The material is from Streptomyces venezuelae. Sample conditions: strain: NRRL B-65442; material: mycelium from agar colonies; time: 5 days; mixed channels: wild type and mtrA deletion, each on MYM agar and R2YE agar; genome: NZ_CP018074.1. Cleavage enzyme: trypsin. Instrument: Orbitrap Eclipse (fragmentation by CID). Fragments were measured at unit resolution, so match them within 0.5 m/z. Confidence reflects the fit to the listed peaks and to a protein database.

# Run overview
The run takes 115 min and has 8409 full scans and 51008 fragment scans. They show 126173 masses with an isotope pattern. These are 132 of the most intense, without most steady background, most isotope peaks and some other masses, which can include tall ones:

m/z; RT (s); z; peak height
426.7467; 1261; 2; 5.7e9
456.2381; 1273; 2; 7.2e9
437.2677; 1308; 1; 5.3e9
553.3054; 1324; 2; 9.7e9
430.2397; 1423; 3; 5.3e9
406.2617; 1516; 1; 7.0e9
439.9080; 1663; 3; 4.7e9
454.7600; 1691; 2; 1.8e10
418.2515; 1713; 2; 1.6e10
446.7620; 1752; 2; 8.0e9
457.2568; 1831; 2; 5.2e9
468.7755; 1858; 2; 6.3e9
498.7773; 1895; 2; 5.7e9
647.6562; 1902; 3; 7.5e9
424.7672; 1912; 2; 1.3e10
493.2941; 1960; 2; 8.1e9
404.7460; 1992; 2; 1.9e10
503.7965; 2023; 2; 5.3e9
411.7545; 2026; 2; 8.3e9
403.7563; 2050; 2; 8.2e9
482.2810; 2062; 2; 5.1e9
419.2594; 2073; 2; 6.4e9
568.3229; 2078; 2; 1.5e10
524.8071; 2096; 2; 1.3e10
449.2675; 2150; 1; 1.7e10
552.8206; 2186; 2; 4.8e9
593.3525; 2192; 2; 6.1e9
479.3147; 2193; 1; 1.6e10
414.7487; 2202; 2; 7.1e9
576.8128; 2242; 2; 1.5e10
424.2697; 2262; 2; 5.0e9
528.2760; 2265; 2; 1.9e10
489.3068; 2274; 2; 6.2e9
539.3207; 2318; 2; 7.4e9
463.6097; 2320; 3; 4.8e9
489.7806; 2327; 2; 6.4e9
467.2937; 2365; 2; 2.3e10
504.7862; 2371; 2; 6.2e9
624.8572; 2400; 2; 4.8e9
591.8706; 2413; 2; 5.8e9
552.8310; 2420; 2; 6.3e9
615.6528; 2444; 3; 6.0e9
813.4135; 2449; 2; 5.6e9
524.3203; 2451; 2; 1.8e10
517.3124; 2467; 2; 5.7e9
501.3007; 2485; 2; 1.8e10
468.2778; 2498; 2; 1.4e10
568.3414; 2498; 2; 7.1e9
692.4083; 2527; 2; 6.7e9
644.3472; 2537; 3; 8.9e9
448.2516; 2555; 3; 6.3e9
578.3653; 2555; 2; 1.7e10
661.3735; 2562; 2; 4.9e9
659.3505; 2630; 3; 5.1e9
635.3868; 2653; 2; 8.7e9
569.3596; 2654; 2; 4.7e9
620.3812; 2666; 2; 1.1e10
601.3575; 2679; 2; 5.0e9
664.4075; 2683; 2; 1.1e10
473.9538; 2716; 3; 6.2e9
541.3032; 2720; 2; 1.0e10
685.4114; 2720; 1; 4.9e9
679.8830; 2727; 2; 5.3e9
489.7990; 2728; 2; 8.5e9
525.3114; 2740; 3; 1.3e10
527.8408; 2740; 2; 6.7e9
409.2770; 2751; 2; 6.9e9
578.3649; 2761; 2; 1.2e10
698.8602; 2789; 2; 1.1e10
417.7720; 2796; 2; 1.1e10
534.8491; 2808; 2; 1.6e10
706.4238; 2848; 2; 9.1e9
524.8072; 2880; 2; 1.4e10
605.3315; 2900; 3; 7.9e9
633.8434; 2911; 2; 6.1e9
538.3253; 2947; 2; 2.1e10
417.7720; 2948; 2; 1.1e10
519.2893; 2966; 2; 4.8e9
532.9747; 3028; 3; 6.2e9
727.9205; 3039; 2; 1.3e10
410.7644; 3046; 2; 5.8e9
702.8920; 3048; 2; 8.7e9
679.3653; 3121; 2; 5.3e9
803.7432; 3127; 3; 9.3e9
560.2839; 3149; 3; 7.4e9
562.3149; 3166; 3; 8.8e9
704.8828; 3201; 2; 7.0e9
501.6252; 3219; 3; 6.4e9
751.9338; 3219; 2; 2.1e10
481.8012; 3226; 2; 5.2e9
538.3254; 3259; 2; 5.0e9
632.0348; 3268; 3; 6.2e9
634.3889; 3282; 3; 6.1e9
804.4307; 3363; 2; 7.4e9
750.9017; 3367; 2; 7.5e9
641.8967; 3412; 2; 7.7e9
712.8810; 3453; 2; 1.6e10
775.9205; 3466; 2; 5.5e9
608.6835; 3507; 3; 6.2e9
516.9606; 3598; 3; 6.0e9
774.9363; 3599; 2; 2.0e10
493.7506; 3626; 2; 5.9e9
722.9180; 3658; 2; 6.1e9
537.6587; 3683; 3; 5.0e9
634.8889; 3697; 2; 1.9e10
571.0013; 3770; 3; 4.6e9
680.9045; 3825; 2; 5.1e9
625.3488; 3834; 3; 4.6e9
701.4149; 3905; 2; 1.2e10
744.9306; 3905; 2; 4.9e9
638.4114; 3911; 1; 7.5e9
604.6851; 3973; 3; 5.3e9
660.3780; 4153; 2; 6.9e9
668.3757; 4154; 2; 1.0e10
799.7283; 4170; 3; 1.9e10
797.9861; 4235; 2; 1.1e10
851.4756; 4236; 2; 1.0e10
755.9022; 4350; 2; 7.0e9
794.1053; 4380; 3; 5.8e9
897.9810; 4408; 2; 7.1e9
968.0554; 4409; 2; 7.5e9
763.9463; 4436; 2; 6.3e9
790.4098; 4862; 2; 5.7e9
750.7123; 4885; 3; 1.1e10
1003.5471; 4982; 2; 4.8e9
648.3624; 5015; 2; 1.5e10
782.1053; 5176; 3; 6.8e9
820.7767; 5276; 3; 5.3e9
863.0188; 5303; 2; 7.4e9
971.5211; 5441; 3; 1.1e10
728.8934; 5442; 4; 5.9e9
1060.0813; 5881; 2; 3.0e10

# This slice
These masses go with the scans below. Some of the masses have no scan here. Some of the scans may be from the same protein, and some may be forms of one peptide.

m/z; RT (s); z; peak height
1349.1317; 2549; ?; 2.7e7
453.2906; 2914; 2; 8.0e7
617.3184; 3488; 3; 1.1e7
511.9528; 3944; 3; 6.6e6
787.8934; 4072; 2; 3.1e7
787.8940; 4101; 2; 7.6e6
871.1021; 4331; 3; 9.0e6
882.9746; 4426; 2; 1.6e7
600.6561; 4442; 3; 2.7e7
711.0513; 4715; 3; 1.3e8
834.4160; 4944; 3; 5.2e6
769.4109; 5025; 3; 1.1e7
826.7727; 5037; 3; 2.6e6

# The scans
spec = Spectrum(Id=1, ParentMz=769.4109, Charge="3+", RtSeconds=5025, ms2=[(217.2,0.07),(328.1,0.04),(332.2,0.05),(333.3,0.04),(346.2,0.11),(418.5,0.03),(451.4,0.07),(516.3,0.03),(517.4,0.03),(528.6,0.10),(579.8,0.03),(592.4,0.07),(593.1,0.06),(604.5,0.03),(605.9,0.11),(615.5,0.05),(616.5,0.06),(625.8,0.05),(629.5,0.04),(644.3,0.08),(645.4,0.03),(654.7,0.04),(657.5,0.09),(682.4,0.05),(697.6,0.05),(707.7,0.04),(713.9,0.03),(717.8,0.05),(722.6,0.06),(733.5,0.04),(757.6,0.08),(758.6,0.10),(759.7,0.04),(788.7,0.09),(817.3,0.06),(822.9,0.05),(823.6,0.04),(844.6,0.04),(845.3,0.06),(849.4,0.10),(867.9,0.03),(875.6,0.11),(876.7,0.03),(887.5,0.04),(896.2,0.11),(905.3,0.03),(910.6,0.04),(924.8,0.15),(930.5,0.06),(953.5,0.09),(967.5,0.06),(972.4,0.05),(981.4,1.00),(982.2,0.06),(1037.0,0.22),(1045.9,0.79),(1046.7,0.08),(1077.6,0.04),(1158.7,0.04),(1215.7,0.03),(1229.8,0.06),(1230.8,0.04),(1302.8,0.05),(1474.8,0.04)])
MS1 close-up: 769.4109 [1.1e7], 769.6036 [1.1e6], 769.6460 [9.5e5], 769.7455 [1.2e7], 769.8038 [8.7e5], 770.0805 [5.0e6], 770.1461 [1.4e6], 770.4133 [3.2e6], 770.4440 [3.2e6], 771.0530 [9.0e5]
Best candidate: (tmtpro)-IVVTASPDAAGQTFQGIEPT
Probability: 90%
From: Stress-induced protein (DEJ46_30370, A0A5P2AYQ3)
Fragment ions:
y2	217.2
y3-H2O	328.1
y3	346.2
b1	418.5
y5	516.3
b2	517.4
b10++	615.5
b3	616.5
b13++	758.6
b5	788.7
b6	875.6
b6 isotope	876.7
b15++	896.2
b16++	924.8
b17++	981.4
b18-H2O++ or b18-NH3++	1037.0
b18++	1045.9
y10	1077.6
b9	1158.7
b10	1229.8
b10 isotope	1230.8

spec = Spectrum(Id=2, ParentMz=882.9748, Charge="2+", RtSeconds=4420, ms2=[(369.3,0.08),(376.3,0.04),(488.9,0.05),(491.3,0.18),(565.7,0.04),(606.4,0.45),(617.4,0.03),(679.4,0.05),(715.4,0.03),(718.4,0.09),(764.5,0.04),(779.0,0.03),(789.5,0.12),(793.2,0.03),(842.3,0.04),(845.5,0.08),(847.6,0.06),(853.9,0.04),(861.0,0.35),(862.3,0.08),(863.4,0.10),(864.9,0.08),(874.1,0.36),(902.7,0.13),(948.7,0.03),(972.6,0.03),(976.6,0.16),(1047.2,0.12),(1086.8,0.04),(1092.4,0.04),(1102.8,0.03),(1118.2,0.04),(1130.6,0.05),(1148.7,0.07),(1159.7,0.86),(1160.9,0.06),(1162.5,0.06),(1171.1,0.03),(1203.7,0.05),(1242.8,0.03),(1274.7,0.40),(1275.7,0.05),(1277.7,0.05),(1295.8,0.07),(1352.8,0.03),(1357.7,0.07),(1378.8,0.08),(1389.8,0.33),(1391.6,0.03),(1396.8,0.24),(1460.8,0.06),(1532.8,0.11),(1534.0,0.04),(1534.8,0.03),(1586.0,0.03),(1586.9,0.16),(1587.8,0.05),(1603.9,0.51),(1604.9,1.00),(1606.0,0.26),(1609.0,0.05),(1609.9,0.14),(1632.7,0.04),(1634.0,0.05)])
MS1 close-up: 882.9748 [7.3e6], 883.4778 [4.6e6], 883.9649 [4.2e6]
Best candidate: (tmtpro)-ADDGTVLATFTPPR
Probability: 99%
From: Stress-induced protein (DEJ46_30370, A0A5P2AYQ3)
Fragment ions:
y3	369.3
b1	376.3
b2	491.3
b3	606.4
y5	617.4
y6	718.4
b5	764.5
y7	789.5
b6-H2O	845.5
b6	863.4
precursor-H2O++	874.1
y8	902.7
b7	976.6
y10	1102.8
b9-H2O	1130.6
b9	1148.7
y11	1159.7
y11 isotope	1160.9
y12	1274.7
y12 isotope	1275.7
b10-H2O	1277.7
b10	1295.8
b11-H2O	1378.8
y13	1389.8
b11	1396.8

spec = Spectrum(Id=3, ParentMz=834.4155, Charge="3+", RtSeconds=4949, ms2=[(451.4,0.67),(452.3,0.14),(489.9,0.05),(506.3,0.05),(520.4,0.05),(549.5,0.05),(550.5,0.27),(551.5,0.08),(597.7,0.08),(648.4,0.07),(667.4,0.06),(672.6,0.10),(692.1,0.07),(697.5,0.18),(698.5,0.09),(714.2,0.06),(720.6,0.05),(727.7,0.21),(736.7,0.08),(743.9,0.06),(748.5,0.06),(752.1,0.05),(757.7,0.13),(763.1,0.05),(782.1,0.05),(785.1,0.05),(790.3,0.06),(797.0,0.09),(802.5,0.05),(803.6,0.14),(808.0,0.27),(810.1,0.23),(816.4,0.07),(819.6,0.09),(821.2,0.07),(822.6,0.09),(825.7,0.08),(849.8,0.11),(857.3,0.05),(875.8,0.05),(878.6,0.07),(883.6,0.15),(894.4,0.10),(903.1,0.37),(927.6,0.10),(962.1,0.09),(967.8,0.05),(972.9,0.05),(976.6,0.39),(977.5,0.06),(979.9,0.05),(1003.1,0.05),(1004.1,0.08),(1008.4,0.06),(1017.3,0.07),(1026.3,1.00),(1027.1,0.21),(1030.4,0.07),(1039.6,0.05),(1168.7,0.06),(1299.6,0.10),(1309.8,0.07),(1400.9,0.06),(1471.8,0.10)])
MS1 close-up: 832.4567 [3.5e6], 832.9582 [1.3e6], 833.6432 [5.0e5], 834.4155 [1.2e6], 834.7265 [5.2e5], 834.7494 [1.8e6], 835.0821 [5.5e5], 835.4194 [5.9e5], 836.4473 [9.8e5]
Best candidate: (tmtpro)-QFSGEWEMTAM(ox)GEFVK(tmtpro)
Probability: 98%
From: Stress-induced protein (DEJ46_30370, A0A5P2AYQ3)
Fragment ions:
y1	451.4
y1 isotope	452.3
y2	550.5
y2 isotope	551.5
y3	697.5
y3 isotope	698.5
b10-H2O++	727.7
b11++	810.1
y5	883.6
b13++	903.1
b14++	976.6
b15++	1026.3
b6	1039.6
b7	1168.7
b8	1299.6
b10	1471.8

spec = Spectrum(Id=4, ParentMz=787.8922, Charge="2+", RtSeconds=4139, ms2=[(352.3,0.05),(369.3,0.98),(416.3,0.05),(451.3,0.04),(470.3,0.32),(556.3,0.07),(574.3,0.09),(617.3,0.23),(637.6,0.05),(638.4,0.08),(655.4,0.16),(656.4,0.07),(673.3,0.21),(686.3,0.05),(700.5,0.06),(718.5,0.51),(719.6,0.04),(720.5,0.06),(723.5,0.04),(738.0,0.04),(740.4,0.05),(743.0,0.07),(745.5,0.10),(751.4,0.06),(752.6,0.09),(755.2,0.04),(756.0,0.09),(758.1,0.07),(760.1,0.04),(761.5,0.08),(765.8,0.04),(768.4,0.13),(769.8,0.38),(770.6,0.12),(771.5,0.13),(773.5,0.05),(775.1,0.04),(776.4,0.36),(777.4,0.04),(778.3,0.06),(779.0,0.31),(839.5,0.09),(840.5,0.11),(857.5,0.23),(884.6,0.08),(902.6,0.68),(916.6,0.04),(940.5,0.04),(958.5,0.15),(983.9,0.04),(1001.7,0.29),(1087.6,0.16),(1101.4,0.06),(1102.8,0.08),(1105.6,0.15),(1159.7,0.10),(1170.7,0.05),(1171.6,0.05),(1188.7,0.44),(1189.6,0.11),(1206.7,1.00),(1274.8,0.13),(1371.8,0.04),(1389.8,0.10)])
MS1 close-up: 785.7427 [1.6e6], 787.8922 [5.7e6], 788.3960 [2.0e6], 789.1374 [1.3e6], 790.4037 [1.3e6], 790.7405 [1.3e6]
Relative to scan 2, this peptide measures about 190.17 Da lighter. The peaks in common include scan 2's y3, y5, y6, y8, y10, y11, y12 and y13. Moved by the same mass: that scan's b3 to 416.3 (b4 here), b5 to 574.3 (b6 here), b6 to 673.3 (b7 here), b9 to 958.5 (b10 here), b10 to 1105.6 (b11 here).
Best candidate: NADDGTVLATFTPPR
Probability: 99%
From: Stress-induced protein (DEJ46_30370, A0A5P2AYQ3)
Fragment ions:
y3-NH3	352.3
y3	369.3
b4	416.3
y4	470.3
b6-H2O	556.3
b6	574.3
y5	617.3
b7-H2O	655.4
b7	673.3
y6-H2O	700.5
y6	718.5
y6 isotope	719.6
b8-H2O	768.4
y7-H2O	771.5
precursor-H2O++	779.0
b9-H2O	839.5
b9-NH3	840.5
b9	857.5
y8-H2O	884.6
y8	902.6
b10-H2O	940.5
b10	958.5
y9	1001.7
b11-H2O	1087.6
y10	1102.8
b11	1105.6
y11	1159.7
b12-H2O	1188.7
b12	1206.7
y12	1274.8
y13-H2O	1371.8
y13	1389.8

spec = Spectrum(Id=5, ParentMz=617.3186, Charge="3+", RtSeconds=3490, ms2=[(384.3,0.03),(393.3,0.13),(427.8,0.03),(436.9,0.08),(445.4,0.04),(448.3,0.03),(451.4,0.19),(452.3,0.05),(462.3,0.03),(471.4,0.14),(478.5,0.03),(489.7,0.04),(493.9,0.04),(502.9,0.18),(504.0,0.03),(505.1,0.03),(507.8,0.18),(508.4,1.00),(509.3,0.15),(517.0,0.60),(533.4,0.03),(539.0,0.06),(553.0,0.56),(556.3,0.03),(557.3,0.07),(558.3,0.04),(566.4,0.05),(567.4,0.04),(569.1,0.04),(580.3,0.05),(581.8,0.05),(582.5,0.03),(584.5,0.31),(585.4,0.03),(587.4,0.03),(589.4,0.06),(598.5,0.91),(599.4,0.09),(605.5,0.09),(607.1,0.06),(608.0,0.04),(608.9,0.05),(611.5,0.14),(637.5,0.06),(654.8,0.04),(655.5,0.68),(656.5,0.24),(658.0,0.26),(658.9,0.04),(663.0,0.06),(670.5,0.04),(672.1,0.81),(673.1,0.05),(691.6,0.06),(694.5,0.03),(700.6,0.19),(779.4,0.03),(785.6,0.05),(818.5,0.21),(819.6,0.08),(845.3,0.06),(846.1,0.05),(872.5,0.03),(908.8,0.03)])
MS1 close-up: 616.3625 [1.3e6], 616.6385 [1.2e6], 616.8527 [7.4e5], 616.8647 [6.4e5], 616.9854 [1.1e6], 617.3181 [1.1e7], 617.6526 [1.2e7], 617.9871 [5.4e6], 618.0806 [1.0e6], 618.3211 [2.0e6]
Best candidate: (tmtpro)-N(deam)HLDSC(cam)YFGK(tmtpro)
Probability: 70%
Not ruled out: (tmtpro)-N(deam)HIDSC(cam)YFGK(tmtpro) 25%
The sequence fits with Ile and with Leu.
From: Stress-induced protein (DEJ46_30370, A0A5P2AYQ3)
Fragment ions (top candidate):
b4++	393.3
y1	451.4
y1 isotope	452.3
b6-H2O++	507.8
y2	508.4
y2 isotope	509.3
b6++	517.0
b2	557.3
b7++	598.5
precursor-H2O+++	611.5
y3	655.5
y3 isotope	656.5
b3	670.5
b8++	672.1
b9++	700.6
y4	818.5
y4 isotope	819.6
b5	872.5

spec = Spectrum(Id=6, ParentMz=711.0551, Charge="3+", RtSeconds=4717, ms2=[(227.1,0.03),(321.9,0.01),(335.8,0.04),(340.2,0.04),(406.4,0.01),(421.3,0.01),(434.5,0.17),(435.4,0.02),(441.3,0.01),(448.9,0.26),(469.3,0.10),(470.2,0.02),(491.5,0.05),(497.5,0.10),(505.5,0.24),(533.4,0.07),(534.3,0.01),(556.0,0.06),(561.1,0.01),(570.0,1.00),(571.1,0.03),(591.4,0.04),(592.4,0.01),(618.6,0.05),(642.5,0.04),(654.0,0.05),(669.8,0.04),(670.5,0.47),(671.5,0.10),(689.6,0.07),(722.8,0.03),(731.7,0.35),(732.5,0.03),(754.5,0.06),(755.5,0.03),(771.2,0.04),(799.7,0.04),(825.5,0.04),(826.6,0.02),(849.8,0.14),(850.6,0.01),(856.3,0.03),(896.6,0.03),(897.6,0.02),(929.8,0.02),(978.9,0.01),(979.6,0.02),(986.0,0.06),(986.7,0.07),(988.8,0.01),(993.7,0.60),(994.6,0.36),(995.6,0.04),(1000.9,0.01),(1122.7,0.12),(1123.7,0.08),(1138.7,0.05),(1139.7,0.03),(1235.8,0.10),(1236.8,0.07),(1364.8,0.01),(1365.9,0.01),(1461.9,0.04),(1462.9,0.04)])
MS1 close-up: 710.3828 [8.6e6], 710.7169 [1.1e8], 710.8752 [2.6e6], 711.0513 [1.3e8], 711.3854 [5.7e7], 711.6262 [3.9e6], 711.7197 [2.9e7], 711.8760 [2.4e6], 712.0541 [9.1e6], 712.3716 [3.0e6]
Best candidate: (tmtpro)-EVHPELEPAAYGLFVR
Probability: 99%
From: Transcriptional regulator (DEJ46_12595, A0A5P2AQI7)
Fragment ions:
b3++	335.8
b1	434.5
b1 isotope	435.4
y8++ or b5++	448.9
y9++	497.5
b6++ or a2	505.5
b2	533.4
b2 isotope	534.3
b7++	570.0
y5	591.4
y5 isotope	592.4
a3	642.5
b9++	654.0
b3	670.5
b3 isotope	671.5
b10++	689.6
y13++	731.7
y6	754.5
y6 isotope	755.5
b11++	771.2
b12++	799.7
y7	825.5
y7 isotope	826.6
y15++	849.8
b13++	856.3
y9	993.7
y9 isotope	994.6
y10	1122.7
y10 isotope	1123.7
b7	1138.7
b7 isotope	1139.7
y11 or b8	1235.8
y12	1364.8
y12 isotope	1365.9
y13	1461.9
y13 isotope	1462.9

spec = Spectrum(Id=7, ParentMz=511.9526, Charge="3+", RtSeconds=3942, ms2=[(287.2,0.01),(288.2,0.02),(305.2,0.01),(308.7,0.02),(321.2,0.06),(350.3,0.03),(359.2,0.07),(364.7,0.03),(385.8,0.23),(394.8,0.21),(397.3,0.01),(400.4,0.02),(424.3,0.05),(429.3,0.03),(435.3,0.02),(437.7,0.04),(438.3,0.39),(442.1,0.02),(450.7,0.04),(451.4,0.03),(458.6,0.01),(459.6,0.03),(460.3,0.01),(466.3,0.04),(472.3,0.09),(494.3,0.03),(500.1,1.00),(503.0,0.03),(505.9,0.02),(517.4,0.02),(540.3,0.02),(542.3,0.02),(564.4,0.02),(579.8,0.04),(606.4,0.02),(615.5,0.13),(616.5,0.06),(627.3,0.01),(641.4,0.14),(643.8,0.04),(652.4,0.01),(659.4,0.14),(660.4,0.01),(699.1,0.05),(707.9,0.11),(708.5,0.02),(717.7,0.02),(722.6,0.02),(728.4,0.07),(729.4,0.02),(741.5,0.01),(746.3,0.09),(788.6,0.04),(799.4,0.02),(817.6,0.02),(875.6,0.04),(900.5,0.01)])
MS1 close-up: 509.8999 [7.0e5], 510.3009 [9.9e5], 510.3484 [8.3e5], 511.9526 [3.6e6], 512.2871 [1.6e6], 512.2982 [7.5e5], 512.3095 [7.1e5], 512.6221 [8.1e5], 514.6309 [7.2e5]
Compared with scan 1, this peptide measures about 772.37 Da lighter. Recurring here: scan 1's b5, b6 and b10++.
Best candidate: (tmtpro)-IVVTASPDAAGQT
Probability: 99%
From: Stress-induced protein (DEJ46_30370, A0A5P2AYQ3)
Fragment ions:
b5++	394.8
b6++	438.3
b10-H2O++	606.4
b10++	615.5
y7-H2O	641.4
y7	659.4
y7 isotope	660.4
b12++	707.9
b4	717.7
y8-H2O	728.4
y8	746.3
b5	788.6
b6	875.6

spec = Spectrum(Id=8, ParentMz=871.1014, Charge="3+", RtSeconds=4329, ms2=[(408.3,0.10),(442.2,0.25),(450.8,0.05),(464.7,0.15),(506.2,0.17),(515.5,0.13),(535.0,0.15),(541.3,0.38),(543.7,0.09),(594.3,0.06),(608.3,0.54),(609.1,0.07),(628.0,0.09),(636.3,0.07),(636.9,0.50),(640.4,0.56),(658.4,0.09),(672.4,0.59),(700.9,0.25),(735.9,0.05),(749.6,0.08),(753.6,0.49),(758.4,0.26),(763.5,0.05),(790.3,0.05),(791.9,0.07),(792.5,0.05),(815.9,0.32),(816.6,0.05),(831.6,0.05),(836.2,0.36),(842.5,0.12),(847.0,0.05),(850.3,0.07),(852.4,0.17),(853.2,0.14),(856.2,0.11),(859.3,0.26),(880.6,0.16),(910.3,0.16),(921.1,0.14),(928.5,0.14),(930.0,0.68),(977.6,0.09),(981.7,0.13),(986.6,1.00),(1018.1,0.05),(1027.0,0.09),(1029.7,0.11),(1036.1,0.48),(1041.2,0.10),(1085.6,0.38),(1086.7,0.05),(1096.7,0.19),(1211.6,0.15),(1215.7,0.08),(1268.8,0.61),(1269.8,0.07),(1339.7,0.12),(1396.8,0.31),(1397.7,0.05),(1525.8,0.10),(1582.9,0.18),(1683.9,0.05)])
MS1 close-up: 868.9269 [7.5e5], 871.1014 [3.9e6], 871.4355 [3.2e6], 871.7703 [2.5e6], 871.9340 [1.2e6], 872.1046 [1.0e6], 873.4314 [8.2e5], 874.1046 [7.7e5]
Best candidate: (tmtpro)-HSGDNLTGEGAGDDEVIVVD(-h2o)LGR
Probability: 85%
Not ruled out: other 15%
From: Stress-induced protein (DEJ46_30370, A0A5P2AYQ3)
Fragment ions:
b5++	408.3
y4 or b1	442.2
b6++	464.7
b7++	515.5
y5	541.3
b8++	543.7
b9++	608.3
b10++	636.9
y6	640.4
b11++	672.4
b12++	700.9
b13-H2O++	749.6
y7	753.6
b13++	758.4
y15++	763.5
y16++	791.9
b14++	815.9
y17++	842.5
y8	852.4
b15++	880.6
b16-H2O++	921.1
b6	928.5
b16++	930.0
b17-H2O++	977.6
y9	981.7
b17++	986.6
b18-H2O++	1027.0
b7	1029.7
b18++	1036.1
y22++ or b19++	1085.6
y10	1096.7
y11	1211.6
b9	1215.7
y12	1268.8
y12 isotope	1269.8
y13	1339.7
y14	1396.8
y14 isotope	1397.7
y15	1525.8
y16	1582.9
y17	1683.9

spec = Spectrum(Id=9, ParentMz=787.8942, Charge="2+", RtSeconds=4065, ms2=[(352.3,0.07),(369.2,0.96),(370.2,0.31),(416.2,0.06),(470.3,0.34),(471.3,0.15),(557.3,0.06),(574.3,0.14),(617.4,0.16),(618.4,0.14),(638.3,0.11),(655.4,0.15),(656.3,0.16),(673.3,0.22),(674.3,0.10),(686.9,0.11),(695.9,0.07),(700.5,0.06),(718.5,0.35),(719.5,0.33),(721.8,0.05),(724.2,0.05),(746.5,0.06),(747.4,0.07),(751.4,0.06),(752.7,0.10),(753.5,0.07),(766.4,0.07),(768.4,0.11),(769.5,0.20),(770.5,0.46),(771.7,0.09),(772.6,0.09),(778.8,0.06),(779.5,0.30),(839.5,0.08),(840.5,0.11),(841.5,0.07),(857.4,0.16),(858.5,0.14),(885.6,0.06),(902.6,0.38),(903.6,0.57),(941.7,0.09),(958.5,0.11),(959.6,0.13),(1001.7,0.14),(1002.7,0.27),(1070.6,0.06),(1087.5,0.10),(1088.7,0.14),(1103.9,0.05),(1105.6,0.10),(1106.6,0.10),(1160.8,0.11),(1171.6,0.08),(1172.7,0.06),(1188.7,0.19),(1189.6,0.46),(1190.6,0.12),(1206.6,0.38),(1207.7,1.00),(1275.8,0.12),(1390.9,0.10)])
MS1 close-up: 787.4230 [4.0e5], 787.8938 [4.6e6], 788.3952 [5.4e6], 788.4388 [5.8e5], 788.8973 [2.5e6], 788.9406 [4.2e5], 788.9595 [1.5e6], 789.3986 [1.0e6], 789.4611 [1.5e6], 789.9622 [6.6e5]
Same precursor as scan 4. The peaks in common include that scan's b11, b12, y3, y4, y5, y6, y8 and y9.
Best candidate: NADDGTVLATFTPPR
Probability: 99%
From: Stress-induced protein (DEJ46_30370, A0A5P2AYQ3)
Fragment ions:
y3-NH3	352.3
y3	369.2
y3 isotope	370.2
b4	416.2
y4	470.3
y4 isotope	471.3
b6-NH3	557.3
b6	574.3
y5	617.4
b7-H2O	655.4
b7-NH3	656.3
b7	673.3
b7 isotope	674.3
y6-H2O	700.5
y6	718.5
b8-H2O	768.4
b8-NH3	769.5
b9-H2O	839.5
b9-NH3	840.5
b9-NH3 isotope	841.5
b9	857.4
y8-NH3	885.6
y8	902.6
b10	958.5
y9	1001.7
b11-H2O	1087.5
b11	1105.6
b12-H2O	1188.7
b12-NH3	1189.6
b12-NH3 isotope	1190.6
b12	1206.6

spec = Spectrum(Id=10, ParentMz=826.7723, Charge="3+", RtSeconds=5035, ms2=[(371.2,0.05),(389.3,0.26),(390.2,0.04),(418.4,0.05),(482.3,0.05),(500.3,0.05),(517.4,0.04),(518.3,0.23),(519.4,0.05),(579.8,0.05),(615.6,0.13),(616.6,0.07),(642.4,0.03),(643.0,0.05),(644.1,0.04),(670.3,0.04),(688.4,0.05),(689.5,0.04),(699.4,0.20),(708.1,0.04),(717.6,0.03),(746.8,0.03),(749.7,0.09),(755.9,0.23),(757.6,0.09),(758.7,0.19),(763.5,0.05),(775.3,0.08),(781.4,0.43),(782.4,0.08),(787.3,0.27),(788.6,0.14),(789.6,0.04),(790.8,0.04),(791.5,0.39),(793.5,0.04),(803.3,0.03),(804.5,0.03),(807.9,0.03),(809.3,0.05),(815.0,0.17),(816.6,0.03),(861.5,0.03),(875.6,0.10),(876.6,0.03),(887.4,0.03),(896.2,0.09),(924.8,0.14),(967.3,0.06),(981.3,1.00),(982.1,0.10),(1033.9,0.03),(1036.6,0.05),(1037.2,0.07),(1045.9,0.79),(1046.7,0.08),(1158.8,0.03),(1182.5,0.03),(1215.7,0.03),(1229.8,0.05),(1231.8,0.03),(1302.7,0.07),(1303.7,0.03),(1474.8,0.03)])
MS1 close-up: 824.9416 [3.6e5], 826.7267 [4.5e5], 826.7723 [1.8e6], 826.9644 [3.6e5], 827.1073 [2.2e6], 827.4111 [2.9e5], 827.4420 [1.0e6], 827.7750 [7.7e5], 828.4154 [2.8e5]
Relative to scan 1, the neutral mass is about 172.08 Da heavier. Shared peaks include scan 1's b9, b10, b10++, b13++, b15++, b16++, b17++ and b18++. Moved by the same mass: that scan's y2 to 389.3 (y4 here), y3 to 518.3 (y5 here), y5 to 688.4 (y7 here).
Best candidate: (tmtpro)-IVVTASPDAAGQTFQGIEPTAT
Probability: 99%
From: Stress-induced protein (DEJ46_30370, A0A5P2AYQ3)
Fragment ions:
y4-H2O	371.2
y4	389.3
y4 isotope	390.2
b1	418.4
y5-H2O	500.3
b2	517.4
y5	518.3
y5 isotope	519.4
b10++	615.6
y7-H2O	670.3
y7	688.4
b12++	708.1
b4	717.6
b13-H2O++	749.7
b13++	758.7
b6	875.6
b6 isotope	876.6
b15++	896.2
b16++	924.8
b17++	981.3
b18-H2O++	1036.6
b18++	1045.9
b9	1158.8
b10	1229.8

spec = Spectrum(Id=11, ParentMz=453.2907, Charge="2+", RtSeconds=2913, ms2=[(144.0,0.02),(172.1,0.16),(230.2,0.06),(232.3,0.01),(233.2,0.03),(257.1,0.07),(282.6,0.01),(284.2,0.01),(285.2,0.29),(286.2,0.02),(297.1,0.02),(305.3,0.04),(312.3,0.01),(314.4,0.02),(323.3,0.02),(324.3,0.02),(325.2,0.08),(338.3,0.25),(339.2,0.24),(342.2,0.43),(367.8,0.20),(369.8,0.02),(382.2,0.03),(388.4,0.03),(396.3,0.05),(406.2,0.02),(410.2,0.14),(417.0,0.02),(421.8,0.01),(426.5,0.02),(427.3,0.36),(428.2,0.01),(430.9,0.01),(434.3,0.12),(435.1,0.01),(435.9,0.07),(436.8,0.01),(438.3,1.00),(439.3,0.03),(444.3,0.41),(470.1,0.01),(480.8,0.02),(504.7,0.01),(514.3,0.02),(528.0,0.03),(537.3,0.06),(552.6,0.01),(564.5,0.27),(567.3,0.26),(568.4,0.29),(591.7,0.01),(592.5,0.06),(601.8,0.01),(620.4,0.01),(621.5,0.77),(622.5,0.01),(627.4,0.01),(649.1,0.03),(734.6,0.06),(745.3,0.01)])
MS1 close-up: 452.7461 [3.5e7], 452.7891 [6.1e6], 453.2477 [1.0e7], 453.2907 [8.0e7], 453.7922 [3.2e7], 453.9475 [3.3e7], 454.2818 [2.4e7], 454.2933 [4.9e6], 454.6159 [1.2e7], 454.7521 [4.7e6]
Best candidate: no reliable match

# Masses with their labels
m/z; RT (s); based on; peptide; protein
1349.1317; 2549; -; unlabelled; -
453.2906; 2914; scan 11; unlabelled; -
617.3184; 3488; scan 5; (tmtpro)-N(deam)HLDSC(cam)YFGK(tmtpro) (I or L uncertain); Stress-induced protein (A0A5P2AYQ3)
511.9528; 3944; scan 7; (tmtpro)-IVVTASPDAAGQT; Stress-induced protein (A0A5P2AYQ3)
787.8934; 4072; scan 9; NADDGTVLATFTPPR; Stress-induced protein (A0A5P2AYQ3)
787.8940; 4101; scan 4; NADDGTVLATFTPPR; Stress-induced protein (A0A5P2AYQ3)
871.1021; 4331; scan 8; (tmtpro)-HSGDNLTGEGAGDDEVIVVD(-h2o)LGR; Stress-induced protein (A0A5P2AYQ3)
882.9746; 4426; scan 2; (tmtpro)-ADDGTVLATFTPPR; Stress-induced protein (A0A5P2AYQ3)
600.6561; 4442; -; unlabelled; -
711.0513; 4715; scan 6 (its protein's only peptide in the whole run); (tmtpro)-EVHPELEPAAYGLFVR; Transcriptional regulator (A0A5P2AQI7) (rests on one peptide)
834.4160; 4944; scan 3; (tmtpro)-QFSGEWEMTAM(ox)GEFVK(tmtpro); Stress-induced protein (A0A5P2AYQ3)
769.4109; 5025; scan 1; (tmtpro)-IVVTASPDAAGQTFQGIEPT; Stress-induced protein (A0A5P2AYQ3)
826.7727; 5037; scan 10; (tmtpro)-IVVTASPDAAGQTFQGIEPTAT; Stress-induced protein (A0A5P2AYQ3)

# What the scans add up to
- Scans 1, 2, 3, 4, 5, 7, 8, 9 and 10: 8 peptides of Stress-induced protein (DEJ46_30370, A0A5P2AYQ3). These scans cover residues 81-102, 105-119, 276-285, 295-317 and 378-393 of its 408 residues.